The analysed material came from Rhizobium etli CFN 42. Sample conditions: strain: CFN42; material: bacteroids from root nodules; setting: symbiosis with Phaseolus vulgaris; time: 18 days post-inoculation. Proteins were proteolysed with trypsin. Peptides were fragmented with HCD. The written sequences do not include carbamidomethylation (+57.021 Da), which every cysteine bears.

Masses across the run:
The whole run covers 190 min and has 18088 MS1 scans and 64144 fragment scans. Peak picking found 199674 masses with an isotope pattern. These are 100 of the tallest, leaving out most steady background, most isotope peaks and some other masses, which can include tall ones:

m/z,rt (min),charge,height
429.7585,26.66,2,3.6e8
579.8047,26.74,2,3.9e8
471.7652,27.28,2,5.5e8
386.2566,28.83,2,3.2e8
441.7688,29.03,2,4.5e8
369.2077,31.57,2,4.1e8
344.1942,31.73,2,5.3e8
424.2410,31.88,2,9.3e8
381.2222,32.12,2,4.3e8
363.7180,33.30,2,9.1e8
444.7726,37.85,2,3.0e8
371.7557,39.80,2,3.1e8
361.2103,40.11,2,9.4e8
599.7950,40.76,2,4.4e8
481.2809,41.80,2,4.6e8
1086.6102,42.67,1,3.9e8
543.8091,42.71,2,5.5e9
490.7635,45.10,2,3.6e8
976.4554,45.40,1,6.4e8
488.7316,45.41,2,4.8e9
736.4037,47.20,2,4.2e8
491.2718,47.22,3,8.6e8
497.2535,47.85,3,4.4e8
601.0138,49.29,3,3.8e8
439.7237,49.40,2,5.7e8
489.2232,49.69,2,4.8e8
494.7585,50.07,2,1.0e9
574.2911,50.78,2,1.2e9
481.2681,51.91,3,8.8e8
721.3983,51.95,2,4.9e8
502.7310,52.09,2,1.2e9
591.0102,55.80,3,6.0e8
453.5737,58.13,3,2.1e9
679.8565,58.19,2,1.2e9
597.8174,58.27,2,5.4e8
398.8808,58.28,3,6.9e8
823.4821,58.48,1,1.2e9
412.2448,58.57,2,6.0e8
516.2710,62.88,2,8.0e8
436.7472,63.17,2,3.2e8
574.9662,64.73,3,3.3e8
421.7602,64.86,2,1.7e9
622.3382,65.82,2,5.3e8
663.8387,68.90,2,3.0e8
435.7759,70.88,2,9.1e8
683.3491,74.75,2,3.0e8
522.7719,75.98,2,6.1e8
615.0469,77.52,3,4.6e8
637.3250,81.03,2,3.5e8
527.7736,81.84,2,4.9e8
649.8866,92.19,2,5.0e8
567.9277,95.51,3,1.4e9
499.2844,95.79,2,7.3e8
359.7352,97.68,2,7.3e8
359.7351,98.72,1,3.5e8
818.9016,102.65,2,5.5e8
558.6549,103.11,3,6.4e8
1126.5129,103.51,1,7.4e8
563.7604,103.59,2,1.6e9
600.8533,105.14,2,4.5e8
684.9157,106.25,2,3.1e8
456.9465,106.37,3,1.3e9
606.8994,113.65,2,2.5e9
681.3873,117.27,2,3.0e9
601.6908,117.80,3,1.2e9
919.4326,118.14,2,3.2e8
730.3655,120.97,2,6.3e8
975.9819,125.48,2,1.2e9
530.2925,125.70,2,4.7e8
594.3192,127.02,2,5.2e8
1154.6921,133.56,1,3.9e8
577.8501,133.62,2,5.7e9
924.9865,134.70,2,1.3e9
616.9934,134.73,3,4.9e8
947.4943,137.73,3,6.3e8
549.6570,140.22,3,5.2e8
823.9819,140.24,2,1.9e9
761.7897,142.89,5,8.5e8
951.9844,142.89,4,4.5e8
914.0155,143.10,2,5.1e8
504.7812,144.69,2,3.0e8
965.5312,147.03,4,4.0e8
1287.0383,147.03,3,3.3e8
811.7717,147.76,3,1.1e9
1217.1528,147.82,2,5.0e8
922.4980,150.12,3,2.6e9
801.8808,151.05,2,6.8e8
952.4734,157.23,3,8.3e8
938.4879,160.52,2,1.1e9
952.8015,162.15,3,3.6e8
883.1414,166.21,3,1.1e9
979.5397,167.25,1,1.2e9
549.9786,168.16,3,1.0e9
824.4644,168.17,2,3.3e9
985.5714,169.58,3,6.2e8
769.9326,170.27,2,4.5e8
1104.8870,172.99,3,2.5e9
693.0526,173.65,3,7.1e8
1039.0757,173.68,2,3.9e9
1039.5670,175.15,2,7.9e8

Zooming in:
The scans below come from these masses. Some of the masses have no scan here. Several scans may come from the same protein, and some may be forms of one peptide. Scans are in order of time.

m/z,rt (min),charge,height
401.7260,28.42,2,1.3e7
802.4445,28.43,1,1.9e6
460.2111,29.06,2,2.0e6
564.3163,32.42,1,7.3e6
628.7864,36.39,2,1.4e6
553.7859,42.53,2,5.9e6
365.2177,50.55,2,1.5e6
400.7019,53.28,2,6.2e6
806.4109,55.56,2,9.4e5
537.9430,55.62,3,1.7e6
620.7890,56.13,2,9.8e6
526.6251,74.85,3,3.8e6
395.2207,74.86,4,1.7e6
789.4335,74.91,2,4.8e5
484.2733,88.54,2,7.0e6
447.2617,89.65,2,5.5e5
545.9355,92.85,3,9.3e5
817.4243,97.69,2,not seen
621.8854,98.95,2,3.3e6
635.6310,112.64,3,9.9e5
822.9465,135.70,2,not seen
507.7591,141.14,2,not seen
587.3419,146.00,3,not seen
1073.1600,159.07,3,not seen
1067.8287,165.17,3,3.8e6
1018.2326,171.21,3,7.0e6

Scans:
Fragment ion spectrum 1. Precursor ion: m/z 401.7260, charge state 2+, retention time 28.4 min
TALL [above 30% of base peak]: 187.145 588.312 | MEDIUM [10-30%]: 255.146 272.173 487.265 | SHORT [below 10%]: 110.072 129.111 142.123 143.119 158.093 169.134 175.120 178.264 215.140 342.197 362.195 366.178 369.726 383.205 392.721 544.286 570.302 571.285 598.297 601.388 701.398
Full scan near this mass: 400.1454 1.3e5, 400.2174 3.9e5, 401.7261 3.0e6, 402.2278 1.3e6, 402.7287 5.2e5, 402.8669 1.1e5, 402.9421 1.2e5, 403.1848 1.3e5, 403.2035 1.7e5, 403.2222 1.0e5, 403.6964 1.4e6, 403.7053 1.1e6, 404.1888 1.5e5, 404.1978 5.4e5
Best candidate: TITSQPR
Est. probability: 98%
Fragment annotation: y1-NH3 158.093, y1 175.120, a2 187.145, b2 215.140, y2-NH3 255.146, y2 272.173, y6-H2O++ 342.197, y3-NH3 383.205, parent-H2O++ 392.721, y4 487.265, y5-H2O 570.302, y5-NH3 571.285, y5 588.312, y6 701.398

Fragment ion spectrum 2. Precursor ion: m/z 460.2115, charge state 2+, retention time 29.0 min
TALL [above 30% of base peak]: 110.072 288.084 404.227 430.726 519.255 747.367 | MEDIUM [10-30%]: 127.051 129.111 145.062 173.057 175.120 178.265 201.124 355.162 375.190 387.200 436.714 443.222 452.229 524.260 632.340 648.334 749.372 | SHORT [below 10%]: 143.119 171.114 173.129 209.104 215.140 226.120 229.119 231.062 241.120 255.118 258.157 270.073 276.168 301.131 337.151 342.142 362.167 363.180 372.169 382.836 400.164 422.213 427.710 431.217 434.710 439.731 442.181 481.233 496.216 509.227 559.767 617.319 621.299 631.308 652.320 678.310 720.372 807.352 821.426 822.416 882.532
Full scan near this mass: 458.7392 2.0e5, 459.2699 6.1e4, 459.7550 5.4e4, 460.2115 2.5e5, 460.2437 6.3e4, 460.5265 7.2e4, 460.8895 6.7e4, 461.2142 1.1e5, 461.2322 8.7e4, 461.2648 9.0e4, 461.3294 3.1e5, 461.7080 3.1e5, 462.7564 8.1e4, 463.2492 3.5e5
Best candidate: GDDIDQTR
Est. probability: 99%
Fragment annotation: a2 145.062, b2 173.057, y1 175.120, internal DI-CO 201.124, internal DI 229.119, internal DD 231.062, y2-H2O 258.157, b3-H2O 270.073, y2 276.168, b3 288.084, y3-NH3 387.200, y3 404.227, y4 519.255, y5 632.340, y6 747.367

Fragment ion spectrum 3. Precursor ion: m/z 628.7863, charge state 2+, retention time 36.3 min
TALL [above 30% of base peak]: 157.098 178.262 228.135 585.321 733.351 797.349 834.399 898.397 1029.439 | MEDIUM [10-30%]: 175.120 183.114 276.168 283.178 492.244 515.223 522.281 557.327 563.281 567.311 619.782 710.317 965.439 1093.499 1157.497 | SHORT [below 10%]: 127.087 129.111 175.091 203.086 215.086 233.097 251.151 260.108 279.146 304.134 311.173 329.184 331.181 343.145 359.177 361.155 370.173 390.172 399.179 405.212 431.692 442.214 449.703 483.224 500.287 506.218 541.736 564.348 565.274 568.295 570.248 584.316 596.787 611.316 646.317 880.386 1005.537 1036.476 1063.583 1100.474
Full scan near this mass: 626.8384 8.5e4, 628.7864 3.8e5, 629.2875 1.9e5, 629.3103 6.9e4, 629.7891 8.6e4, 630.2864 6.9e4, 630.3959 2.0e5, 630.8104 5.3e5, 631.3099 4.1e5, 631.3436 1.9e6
Best candidate: VGAMTSM[+15.9949]ASETR
Est. probability: 99%
Fragment annotation: b2 157.098, internal AM-CO 175.091, y1 175.120, internal AM 203.086, internal MT-H2O 215.086, b3 228.135, internal MT 233.097, internal GAM 260.108, y2 276.168, internal AMT 304.134, a4 331.181, b4 359.177, internal GAMT 361.155, y7-H2O++ 390.172, y7++ 399.179, y3 405.212, b5-H2O 442.214, y8++ 449.703, y9-CH4SO++ 483.224, y4 492.244, y9-H2O++ 506.218, y9++ 515.223, y10-H2O++ 541.736, y5 563.281, y11-H2O++ 570.248, parent-CH4SO++ 596.787, parent-H2O++ 619.782, y6-CH4SO 646.317, y6 710.317, y7-CH4SO 733.351, y7 797.349, y8-CH4SO 834.399, y8-H2O 880.386, y8 898.397, y9-CH4SO 965.439, y9 1029.439, y10-CH4SO 1036.476, y11-CH4SO 1093.499, y10 1100.474, y11 1157.497

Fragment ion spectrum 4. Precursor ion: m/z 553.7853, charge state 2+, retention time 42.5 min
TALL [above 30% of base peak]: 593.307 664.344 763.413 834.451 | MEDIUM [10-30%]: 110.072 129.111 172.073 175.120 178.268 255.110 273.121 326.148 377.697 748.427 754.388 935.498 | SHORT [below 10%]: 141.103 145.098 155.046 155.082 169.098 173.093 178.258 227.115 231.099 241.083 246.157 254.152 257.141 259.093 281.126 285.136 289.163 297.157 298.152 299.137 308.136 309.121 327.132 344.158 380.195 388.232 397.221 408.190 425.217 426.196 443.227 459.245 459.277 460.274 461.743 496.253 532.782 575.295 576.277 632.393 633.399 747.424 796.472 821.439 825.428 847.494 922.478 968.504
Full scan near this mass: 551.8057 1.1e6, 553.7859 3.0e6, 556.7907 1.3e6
Best candidate: GNTAVAPYSAR
Est. probability: 99%
Fragment annotation: internal AP-CO 141.103, internal TA-CO 145.098, b2-NH3 155.046, internal TA-H2O 155.082, internal AP 169.098, b2 172.073, internal TA 173.093, y1 175.120, y2 246.157, b3-H2O 255.110, b3 273.121, y5++ 297.157, b4-H2O 326.148, b4-NH3 327.132, b4 344.158, b5-H2O 425.217, b5-NH3 426.196, b5 443.227, y9-H2O++ 459.245, y4 496.253, y5-H2O 575.295, y5-NH3 576.277, y5 593.307, y6 664.344, y7 763.413, y8 834.451, y9 935.498

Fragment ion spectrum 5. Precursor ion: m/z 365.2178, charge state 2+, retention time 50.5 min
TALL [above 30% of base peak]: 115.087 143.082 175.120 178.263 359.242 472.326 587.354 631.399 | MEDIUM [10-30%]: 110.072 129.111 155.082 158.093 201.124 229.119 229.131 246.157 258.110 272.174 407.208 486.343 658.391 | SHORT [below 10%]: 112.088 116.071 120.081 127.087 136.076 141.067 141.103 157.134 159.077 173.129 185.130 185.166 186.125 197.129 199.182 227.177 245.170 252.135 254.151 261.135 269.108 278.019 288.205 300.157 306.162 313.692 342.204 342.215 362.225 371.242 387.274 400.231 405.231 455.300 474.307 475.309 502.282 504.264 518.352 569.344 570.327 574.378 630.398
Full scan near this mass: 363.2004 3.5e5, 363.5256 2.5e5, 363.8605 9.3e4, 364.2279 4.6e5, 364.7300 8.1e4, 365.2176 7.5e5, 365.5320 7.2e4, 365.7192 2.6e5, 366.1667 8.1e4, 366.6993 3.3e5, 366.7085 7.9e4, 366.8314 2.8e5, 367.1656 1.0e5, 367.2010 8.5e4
Best candidate: AADLLAR
Est. probability: 90%
Alternatives: AADILAR [10%]
Fragment annotation (top candidate): imm(R-NH3) 112.088, a2 115.087, b2 143.082, internal LA-CO 157.134, y1-NH3 158.093, y1 175.120, internal LA 185.130, internal LL-CO 199.182, internal DL-CO 201.124, internal LL 227.177, internal DL 229.119, y2-NH3 229.131, y2 246.157, b3 258.110, internal ADL 300.157, internal DLL 342.204, y3-NH3 342.215, y3 359.242, y4-NH3 455.300, y4 472.326, y5-H2O 569.344, y5-NH3 570.327, y5 587.354, y6 658.391

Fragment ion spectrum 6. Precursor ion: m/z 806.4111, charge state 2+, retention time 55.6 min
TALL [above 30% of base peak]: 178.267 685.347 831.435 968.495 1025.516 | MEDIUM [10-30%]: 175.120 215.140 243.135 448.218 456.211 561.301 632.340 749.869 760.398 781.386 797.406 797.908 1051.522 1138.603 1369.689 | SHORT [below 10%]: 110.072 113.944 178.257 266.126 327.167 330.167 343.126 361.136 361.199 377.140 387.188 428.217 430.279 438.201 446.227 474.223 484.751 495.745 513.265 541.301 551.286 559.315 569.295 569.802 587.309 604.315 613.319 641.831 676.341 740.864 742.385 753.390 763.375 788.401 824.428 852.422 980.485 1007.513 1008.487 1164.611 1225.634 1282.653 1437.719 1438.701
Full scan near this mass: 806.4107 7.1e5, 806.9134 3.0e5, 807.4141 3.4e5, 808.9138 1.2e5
Best candidate: LESGSIGHAQALGTDR
Est. probability: 99%
Fragment annotation: imm(H) 110.072, y1 175.120, a2 215.140, b2 243.135, internal GHA 266.126, b3 330.167, internal ESGS 361.136, b4 387.188, a5 446.227, y4 448.218, b5-H2O 456.211, b5 474.223, y9++ 484.751, y10++ 513.265, a6 559.315, y5 561.301, b6-H2O 569.295, y11++ 569.802, b6 587.309, y12-H2O++ 604.315, y12++ 613.319, y6 632.340, y13++ 641.831, y14-H2O++ 676.341, y14++ 685.347, y15-H2O++ 740.864, y7-H2O 742.385, y15++ 749.869, a8 753.390, y7 760.398, b8-H2O 763.375, b8 781.386, parent-H2O++ 797.406, parent-H2O++ M+1 797.908, a9 824.428, y8 831.435, b9 852.422, y9 968.495, b10 980.485, y10-H2O 1007.513, y10-NH3 1008.487, y10 1025.516, b11 1051.522, y11 1138.603, b12 1164.611, y12 1225.634, y13 1282.653, y14 1369.689

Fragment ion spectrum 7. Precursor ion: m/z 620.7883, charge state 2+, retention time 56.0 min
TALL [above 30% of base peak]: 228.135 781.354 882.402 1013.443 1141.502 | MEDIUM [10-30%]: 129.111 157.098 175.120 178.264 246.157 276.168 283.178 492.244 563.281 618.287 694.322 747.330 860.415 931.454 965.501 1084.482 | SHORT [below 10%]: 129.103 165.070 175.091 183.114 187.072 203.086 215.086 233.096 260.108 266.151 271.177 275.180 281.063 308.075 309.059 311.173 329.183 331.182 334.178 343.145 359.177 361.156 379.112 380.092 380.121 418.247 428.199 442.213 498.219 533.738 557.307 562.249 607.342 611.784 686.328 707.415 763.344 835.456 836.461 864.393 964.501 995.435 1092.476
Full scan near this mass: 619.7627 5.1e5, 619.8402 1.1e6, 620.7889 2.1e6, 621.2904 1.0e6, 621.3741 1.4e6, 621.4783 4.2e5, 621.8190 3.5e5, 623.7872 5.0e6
Against scan 3, the neutral mass is about 16.00 Da lighter. Recurring here: that scan's b2, b3, b4, y1, y2, y4 and y5. Moved by the same mass: scan 3's y6 to 694.322, y7 to 781.354, y8 to 882.402, y9 to 1013.443, y10 to 1084.482.
Best candidate: VGAMTSMASETR
Est. probability: 99%
Fragment annotation: a2 129.103, b2 157.098, internal AM-CO 175.091, y1 175.120, internal AM 203.086, internal MT-H2O 215.086, b3 228.135, internal MT 233.096, internal GAM 260.108, y2 276.168, a4 331.182, b4 359.177, internal GAMT 361.156, b5-H2O 442.213, y4 492.244, y9-H2O++ 498.219, y10-H2O++ 533.738, y11-H2O++ 562.249, y5 563.281, parent-H2O++ 611.784, y6 694.322, y7-H2O 763.344, y7 781.354, y8-H2O 864.393, y8 882.402, y9-H2O 995.435, y9 1013.443, y10 1084.482, y11 1141.502

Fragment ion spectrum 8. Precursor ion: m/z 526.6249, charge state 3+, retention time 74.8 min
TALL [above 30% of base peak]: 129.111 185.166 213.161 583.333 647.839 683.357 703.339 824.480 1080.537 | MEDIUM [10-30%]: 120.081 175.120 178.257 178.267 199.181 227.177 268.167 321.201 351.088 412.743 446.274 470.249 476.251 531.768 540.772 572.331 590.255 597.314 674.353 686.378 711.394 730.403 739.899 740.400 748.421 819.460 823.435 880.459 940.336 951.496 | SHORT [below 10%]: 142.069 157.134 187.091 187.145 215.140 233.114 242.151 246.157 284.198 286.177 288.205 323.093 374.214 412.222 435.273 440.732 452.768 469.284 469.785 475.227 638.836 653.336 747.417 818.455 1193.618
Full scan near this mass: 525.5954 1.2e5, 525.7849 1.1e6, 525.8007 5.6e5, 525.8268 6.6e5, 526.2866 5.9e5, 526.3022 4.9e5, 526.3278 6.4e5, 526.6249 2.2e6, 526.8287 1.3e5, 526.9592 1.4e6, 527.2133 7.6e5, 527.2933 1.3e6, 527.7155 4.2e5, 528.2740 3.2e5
Best candidate: VLATIEAGHNHFLR
Est. probability: 99%
Fragment annotation: imm(F) 120.081, y1 175.120, a2 185.166, internal TI-CO 187.145, b2 213.161, internal TI 215.140, internal LAT-H2O 268.167, b3 284.198, internal LAT 286.177, y2 288.205, y6++ 412.222, y3 435.273, y7++ 440.732, y8++ 476.251, y9-H2O++ 531.768, y9++ 540.772, y4 572.331, y10++ 597.314, y11-H2O++ 638.836, y11++ 647.839, y12-H2O++ 674.353, y12++ 683.357, y5 686.378, y13++ 739.899, y13++ M+1 740.400, y6 823.435, y7 880.459, y8 951.496, y9 1080.537, y10 1193.618

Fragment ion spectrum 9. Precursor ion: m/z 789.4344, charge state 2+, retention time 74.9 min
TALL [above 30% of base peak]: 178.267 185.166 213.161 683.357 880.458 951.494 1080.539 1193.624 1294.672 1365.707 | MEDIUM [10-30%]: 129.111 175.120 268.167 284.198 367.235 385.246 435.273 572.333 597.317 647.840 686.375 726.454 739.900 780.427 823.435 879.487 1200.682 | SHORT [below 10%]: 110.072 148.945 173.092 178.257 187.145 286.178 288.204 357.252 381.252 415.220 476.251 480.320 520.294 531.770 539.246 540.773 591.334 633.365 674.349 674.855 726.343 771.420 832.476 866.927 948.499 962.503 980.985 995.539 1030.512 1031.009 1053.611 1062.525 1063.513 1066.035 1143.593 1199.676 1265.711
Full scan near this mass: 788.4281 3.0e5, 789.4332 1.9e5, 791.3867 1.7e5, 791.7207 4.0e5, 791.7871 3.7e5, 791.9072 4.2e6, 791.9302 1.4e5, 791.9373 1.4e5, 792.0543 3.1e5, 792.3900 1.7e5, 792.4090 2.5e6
The same neutral mass as scan 8, in a different charge state and at about the same time. Shared peaks include scan 8's y8++, y9, y9++, y10, y10++, y11++, y12++ and y13++.
Best candidate: VLATIEAGHNHFLR
Est. probability: 99%
Fragment annotation: imm(H) 110.072, internal AT 173.092, y1 175.120, a2 185.166, b2 213.161, internal LAT-H2O 268.167, b3 284.198, internal LAT 286.178, y2 288.204, a4 357.252, b4-H2O 367.235, b4 385.246, internal ATIE 415.220, y3 435.273, y8++ 476.251, b5-H2O 480.320, y9-H2O++ 531.770, y9++ 540.773, y4 572.333, y10++ 597.317, y11++ 647.840, y12-H2O++ 674.349, y12-H2O++ M+1 674.855, y12++ 683.357, y5 686.375, y13++ 739.900, parent-H2O++ 780.427, y6 823.435, y7 880.458, y8 951.494, y9-H2O 1062.525, y9-NH3 1063.513, y9 1080.539, b11 1143.593, y10 1193.624, y11 1294.672, y12 1365.707

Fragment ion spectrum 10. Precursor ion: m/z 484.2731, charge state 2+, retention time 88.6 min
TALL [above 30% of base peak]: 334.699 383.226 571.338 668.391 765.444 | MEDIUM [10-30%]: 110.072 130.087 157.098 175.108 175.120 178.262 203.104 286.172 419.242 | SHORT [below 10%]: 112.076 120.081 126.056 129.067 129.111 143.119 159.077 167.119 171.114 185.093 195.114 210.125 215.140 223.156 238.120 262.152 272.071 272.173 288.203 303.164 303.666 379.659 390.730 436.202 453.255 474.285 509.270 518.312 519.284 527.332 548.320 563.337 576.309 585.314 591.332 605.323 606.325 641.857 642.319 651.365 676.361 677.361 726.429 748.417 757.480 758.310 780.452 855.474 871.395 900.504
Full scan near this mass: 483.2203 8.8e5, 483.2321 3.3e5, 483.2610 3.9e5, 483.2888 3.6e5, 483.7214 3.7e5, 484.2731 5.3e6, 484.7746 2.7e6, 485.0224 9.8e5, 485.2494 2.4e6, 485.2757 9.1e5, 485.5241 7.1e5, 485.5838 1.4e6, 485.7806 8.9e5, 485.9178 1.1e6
Best candidate: TTPPPWLR
Est. probability: 99%
Fragment annotation: internal PP-CO 167.119, a2 175.108, y1 175.120, b2-H2O 185.093, internal PP 195.114, b2 203.104, y4++ 286.172, y2 288.203, y5++ 334.699, y6++ 383.226, y3 474.285, y4 571.338, internal PPPWL 591.332, y5-NH3 651.365, y5 668.391, y6-NH3 748.417, y6 765.444

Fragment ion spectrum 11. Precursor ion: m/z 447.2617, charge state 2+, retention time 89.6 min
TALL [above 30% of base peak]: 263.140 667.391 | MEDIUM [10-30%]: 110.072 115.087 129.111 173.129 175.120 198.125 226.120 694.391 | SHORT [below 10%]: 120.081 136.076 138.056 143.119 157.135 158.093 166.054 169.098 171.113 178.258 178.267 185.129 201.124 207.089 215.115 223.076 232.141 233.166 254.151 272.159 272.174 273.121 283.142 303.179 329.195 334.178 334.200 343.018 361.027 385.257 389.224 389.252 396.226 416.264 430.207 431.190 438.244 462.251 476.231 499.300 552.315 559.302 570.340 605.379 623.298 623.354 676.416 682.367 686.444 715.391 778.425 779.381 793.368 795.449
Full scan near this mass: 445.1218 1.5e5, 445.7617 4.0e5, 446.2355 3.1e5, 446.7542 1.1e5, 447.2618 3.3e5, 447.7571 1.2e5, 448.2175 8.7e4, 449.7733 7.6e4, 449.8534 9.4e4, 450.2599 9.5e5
Best candidate: unknown

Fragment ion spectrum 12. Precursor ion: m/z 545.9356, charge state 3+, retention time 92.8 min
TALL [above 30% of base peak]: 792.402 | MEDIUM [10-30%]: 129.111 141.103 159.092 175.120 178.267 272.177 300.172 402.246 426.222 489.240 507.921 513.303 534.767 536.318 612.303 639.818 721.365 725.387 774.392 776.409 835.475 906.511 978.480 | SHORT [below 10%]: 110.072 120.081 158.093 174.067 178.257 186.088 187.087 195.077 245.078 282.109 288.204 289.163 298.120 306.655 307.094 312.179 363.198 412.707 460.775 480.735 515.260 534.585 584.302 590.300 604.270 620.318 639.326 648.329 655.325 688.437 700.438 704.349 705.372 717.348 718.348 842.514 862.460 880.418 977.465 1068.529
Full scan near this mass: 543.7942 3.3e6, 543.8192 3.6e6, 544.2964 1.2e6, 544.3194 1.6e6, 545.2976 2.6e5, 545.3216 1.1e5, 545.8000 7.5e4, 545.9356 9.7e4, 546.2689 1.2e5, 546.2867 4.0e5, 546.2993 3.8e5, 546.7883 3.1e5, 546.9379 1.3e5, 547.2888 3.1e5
Best candidate: NPEQVDEVLWHNR
Est. probability: 99%
Fragment annotation: imm(H) 110.072, y1-NH3 158.093, imm(W) 159.092, y1 175.120, b2-NH3 195.077, y2 289.163, y4++ 306.655, y5++ 363.198, y3 426.222, y12+++ 507.921, y8++ 534.767, y9++ 584.302, y4 612.303, y10-H2O++ 639.326, y10-NH3++ 639.818, y10++ 648.329, y5 725.387, y8 1068.529

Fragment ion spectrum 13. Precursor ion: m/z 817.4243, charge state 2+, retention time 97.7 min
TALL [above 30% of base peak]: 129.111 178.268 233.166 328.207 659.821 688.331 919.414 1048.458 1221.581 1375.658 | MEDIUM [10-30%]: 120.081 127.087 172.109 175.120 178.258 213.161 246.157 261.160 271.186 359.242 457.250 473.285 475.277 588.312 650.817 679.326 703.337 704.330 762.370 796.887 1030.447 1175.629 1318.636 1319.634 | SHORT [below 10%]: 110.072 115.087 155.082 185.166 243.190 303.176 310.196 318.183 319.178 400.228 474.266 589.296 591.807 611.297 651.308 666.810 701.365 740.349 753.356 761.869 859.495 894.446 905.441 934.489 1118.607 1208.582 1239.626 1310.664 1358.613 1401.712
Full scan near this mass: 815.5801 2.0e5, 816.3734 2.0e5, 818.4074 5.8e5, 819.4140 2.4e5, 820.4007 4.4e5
Best candidate: unknown

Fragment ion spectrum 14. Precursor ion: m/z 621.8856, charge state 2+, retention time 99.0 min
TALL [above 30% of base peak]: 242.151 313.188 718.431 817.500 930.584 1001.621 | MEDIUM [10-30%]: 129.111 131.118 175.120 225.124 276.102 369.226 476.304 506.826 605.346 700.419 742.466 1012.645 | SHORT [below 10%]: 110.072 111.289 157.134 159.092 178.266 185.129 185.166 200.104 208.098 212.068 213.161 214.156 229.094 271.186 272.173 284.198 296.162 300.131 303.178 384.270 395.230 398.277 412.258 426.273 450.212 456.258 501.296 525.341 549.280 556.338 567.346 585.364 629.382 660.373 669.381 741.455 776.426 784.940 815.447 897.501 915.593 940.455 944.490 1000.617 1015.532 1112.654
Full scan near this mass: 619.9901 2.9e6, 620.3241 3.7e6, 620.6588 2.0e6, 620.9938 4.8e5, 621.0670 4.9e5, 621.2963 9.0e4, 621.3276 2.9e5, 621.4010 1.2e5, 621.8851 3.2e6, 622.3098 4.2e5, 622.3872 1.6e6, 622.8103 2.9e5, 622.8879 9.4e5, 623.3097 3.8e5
Best candidate: unidentified

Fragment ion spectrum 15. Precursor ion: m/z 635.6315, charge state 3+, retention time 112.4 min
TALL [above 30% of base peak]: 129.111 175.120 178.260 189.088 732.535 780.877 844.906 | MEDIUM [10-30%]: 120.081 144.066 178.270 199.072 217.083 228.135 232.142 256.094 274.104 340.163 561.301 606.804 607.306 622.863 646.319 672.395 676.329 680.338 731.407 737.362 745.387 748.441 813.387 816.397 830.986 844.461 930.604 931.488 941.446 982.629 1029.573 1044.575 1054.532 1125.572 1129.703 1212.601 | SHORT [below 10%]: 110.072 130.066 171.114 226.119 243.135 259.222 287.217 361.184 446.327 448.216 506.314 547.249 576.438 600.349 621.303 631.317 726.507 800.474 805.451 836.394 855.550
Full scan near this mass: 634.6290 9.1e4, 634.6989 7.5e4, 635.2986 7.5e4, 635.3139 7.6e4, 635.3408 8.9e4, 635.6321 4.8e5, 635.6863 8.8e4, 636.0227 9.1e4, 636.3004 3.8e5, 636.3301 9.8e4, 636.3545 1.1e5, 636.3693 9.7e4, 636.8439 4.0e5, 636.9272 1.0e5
Best candidate: DTGASNFSALQHDLSEGR
Est. probability: 99%
Fragment annotation: imm(H) 110.072, imm(F) 120.081, y1 175.120, a2 189.088, b2-H2O 199.072, b2 217.083, y2 232.142, b3-H2O 256.094, b3 274.104, y3 361.184, y4 448.216, y5 561.301, y11++ 606.804, y11++ M+1 607.306, y6 676.329, y12++ 680.338, y13++ 737.362, y14++ 780.877, y7 813.387, y15++ 816.397, y16-NH3++ 836.394, y16++ 844.906, y8 941.446, y9 1054.532, y10 1125.572, y11 1212.601

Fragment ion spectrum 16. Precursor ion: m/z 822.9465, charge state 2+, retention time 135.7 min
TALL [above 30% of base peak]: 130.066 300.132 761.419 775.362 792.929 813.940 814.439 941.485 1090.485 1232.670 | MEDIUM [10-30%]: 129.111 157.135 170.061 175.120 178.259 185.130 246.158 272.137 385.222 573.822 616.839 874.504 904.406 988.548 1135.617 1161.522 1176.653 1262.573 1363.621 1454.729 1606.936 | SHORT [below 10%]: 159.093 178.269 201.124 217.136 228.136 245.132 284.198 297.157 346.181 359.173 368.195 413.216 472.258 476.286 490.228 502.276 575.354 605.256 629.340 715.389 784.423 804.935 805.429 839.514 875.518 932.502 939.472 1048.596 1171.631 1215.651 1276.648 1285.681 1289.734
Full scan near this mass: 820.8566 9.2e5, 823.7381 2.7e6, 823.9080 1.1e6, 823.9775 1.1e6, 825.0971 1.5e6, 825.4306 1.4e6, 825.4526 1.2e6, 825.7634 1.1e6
Best candidate: IGGGGAPFNLGEVTVTR
Est. probability: 90%
Fragment annotation: y1 175.120, b3 228.136, internal PFN 359.173, a6 385.222, b6 413.216, internal PFNL 472.258, y4 476.286, y5 575.354, y11++ 616.839, y7 761.419, parent-H2O++ 813.940, parent-H2O++ M+1 814.439, y8 874.504, b11 941.485, y9 988.548, y10 1135.617, y11-NH3 1215.651, y11 1232.670
Likely also present: LAVTTAWEGLDEDAR (2+), giving b2 185.130, y2 246.158, b3 284.198, y4 490.228, y5 605.256, y7 775.362, y8 904.406, y9 1090.485, y10 1161.522, y11 1262.573, y12 1363.621

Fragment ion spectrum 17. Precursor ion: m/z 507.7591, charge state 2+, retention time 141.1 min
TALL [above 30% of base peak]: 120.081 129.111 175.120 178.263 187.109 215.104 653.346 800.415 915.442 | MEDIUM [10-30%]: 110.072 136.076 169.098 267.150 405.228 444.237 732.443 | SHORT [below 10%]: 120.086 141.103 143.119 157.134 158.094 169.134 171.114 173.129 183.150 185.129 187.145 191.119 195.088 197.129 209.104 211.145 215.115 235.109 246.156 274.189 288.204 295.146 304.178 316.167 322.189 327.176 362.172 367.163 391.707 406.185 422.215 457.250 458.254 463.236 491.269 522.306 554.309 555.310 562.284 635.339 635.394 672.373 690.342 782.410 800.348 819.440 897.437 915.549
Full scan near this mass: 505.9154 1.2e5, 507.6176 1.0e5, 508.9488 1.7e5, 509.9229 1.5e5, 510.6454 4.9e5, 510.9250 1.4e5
Best candidate: VDFFTMVR
Est. probability: 99%
Fragment annotation: imm(F) 120.081, y1-NH3 158.094, y1 175.120, a2 187.109, b2 215.104, internal FF-CO 267.150, y2 274.189, internal FF 295.146, y5++ 327.176, b3 362.172, y6-H2O++ 391.707, y3 405.228, y5-H2O 635.339, y5 653.346, y6-H2O 782.410, y6 800.415, y7-H2O 897.437, y7 915.442

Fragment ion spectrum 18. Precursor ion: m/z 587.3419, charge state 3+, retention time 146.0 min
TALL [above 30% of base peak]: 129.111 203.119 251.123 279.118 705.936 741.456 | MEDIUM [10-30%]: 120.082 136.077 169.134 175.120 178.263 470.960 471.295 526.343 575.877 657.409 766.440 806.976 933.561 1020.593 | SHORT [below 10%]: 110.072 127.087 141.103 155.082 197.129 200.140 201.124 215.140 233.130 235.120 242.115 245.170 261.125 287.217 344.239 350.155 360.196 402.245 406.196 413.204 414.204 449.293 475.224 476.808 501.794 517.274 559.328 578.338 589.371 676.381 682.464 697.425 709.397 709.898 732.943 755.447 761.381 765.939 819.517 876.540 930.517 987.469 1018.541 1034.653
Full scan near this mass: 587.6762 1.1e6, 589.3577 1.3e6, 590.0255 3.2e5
Best candidate: FMAPYVVNRPLALLR
Est. probability: 99%
Fragment annotation: imm(F) 120.082, imm(Y) 136.077, y1 175.120, internal PY-CO 233.130, a2 251.123, internal PY 261.125, b2 279.118, b3 350.155, internal PYV 360.196, y12+++ 470.960, y12+++ M+1 471.295, y8++ 476.808, y9++ 526.343, y10++ 575.877, y11++ 657.409, y6 682.464, y12-NH3++ 697.425, y12++ 705.936, y13-NH3++ 732.943, y13++ 741.456, y14++ 806.976, y9-NH3 1034.653

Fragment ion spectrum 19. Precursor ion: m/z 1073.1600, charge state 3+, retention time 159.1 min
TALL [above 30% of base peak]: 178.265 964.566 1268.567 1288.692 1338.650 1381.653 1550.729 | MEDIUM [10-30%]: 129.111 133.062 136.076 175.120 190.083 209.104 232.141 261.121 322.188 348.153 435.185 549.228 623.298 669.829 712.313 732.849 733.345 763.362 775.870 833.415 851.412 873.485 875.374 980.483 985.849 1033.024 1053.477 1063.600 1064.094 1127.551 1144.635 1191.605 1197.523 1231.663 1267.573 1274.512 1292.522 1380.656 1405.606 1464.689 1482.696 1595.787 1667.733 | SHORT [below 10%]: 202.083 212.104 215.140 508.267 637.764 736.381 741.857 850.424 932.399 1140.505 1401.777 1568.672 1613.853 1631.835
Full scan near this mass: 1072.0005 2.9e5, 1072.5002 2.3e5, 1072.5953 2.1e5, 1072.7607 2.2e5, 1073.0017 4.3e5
Best candidate: HANM[+15.9949]ELYGTDGSLYVPDPNFFGGTVEASGR
Est. probability: 90%
Fragment annotation: imm(Y) 136.076, y1 175.120, b2 209.104, y2 232.141, b12-H2O++ 637.764, y13++ 669.829, b6 712.313, y15++ 775.870, y9 833.415, b7 875.374, b8 932.399, y10 980.483, y11 1127.551, b12-H2O 1274.512, b12 1292.522, y13 1338.650, b13 1405.606, y15 1550.729, b14 1568.672, b15 1667.733

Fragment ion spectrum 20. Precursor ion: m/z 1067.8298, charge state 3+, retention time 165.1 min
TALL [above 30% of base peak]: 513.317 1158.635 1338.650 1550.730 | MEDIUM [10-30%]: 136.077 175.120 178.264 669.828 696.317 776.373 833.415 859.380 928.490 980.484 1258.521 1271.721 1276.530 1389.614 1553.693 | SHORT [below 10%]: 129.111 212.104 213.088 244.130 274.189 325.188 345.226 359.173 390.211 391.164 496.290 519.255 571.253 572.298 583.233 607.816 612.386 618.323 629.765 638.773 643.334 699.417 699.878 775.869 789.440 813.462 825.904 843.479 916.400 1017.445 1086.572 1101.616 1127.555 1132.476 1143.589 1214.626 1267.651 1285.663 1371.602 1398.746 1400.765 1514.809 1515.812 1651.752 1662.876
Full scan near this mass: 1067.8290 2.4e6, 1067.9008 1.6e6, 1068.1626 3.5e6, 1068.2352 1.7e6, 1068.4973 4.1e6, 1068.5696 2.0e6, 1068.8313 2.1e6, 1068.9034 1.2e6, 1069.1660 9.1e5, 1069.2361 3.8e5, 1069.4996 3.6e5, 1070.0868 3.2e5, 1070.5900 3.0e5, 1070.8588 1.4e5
Relative to scan 19, the neutral mass is about 15.99 Da lighter. Recurring here: that scan's y1, y9, y10, y11, y13, y13++, y15 and y15++. Moved by the same mass: that scan's b6 to 696.317, b7 to 859.380, b8 to 916.400, b12 to 1276.530, b13 to 1389.614.
Best candidate: HANMELYGTDGSLYVPDPNFFGGTVEASGR
Est. probability: 99%
Fragment annotation: imm(Y) 136.077, y1 175.120, internal PN 212.104, internal PD 213.088, internal PNF 359.173, y4 390.211, y5 519.255, internal PDPNF 571.253, b5 583.233, y6 618.323, b12-H2O++ 629.765, b12++ 638.773, y13++ 669.828, b6 696.317, y15++ 775.869, y15++ M+1 776.373, y9 833.415, b7 859.380, b8 916.400, y10 980.484, b9 1017.445, y11 1127.555, b10 1132.476, b12-H2O 1258.521, b12 1276.530, y13 1338.650, b13-H2O 1371.602, b13 1389.614, y15 1550.730, b15 1651.752

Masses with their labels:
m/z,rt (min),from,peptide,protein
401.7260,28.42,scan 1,TITSQPR,Probable oxidoreductase protein (Q2K7F4)
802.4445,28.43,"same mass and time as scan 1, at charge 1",TITSQPR,Probable oxidoreductase protein (Q2K7F4)
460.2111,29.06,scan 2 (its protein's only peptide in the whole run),GDDIDQTR,"Probable D-ribose ABC transporter, substrate-binding protein (Q2JZ78) (rests on one peptide)"
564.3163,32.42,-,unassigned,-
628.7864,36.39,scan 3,VGAMTSM[+15.9949]ASETR,Probable oxidoreductase protein (Q2K7F4)
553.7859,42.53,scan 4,GNTAVAPYSAR,DNA ligase (ATP) (Q2KCK3)
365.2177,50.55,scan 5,AADLLAR,phnG
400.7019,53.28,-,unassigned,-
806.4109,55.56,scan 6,LESGSIGHAQALGTDR,phnG
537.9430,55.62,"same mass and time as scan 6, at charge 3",LESGSIGHAQALGTDR,phnG
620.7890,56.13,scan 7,VGAMTSMASETR,Probable oxidoreductase protein (Q2K7F4)
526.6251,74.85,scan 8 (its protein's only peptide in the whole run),VLATIEAGHNHFLR,pdxAb (rests on one peptide)
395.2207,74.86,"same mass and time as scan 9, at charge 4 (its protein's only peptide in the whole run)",VLATIEAGHNHFLR,pdxAb (rests on one peptide)
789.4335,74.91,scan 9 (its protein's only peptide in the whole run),VLATIEAGHNHFLR,pdxAb (rests on one peptide)
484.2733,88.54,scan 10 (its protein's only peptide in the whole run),TTPPPWLR,Iron-molybdenum cofactor processing protein (Q8KL96) (rests on one peptide)
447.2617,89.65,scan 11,unassigned,-
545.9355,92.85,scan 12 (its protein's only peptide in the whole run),NPEQVDEVLWHNR,peptidoglycan lytic exotransglycosylase (Q2KE93) (rests on one peptide)
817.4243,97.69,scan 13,unassigned,-
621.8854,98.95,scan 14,unassigned,-
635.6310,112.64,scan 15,DTGASNFSALQHDLSEGR,DNA ligase (ATP) (Q2KCK3)
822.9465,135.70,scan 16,IGGGGAPFNLGEVTVTR,phnG
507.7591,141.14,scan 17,VDFFTMVR,phnG
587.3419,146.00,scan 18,FMAPYVVNRPLALLR,DNA ligase (ATP) (Q2KCK3)
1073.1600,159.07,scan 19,HANM[+15.9949]ELYGTDGSLYVPDPNFFGGTVEASGR,Probable oxidoreductase protein (Q2K7F4)
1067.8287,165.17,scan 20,HANMELYGTDGSLYVPDPNFFGGTVEASGR,Probable oxidoreductase protein (Q2K7F4)
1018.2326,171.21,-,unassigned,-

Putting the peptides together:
- Scans 1, 3, 7, 19 and 20: 3 peptides of Probable oxidoreductase protein (RHE_CH02455, Q2K7F4). These scans cover residues 196-214 and 252-281 of its 377 residues.
- Scans 4, 15 and 18: 3 peptides of DNA ligase (ATP) (RHE_CH00617, Q2KCK3). These scans cover residues 134-151, 404-418 and 592-602 of its 659 residues.
- Scans 5, 6, 16 and 17: 4 peptides of C-P (Carbon-phosphorus) lyase component protein (phnG, Q2KDU4). These scans cover residues 20-26, 62-78, 83-98 and 148-155 of its 158 residues.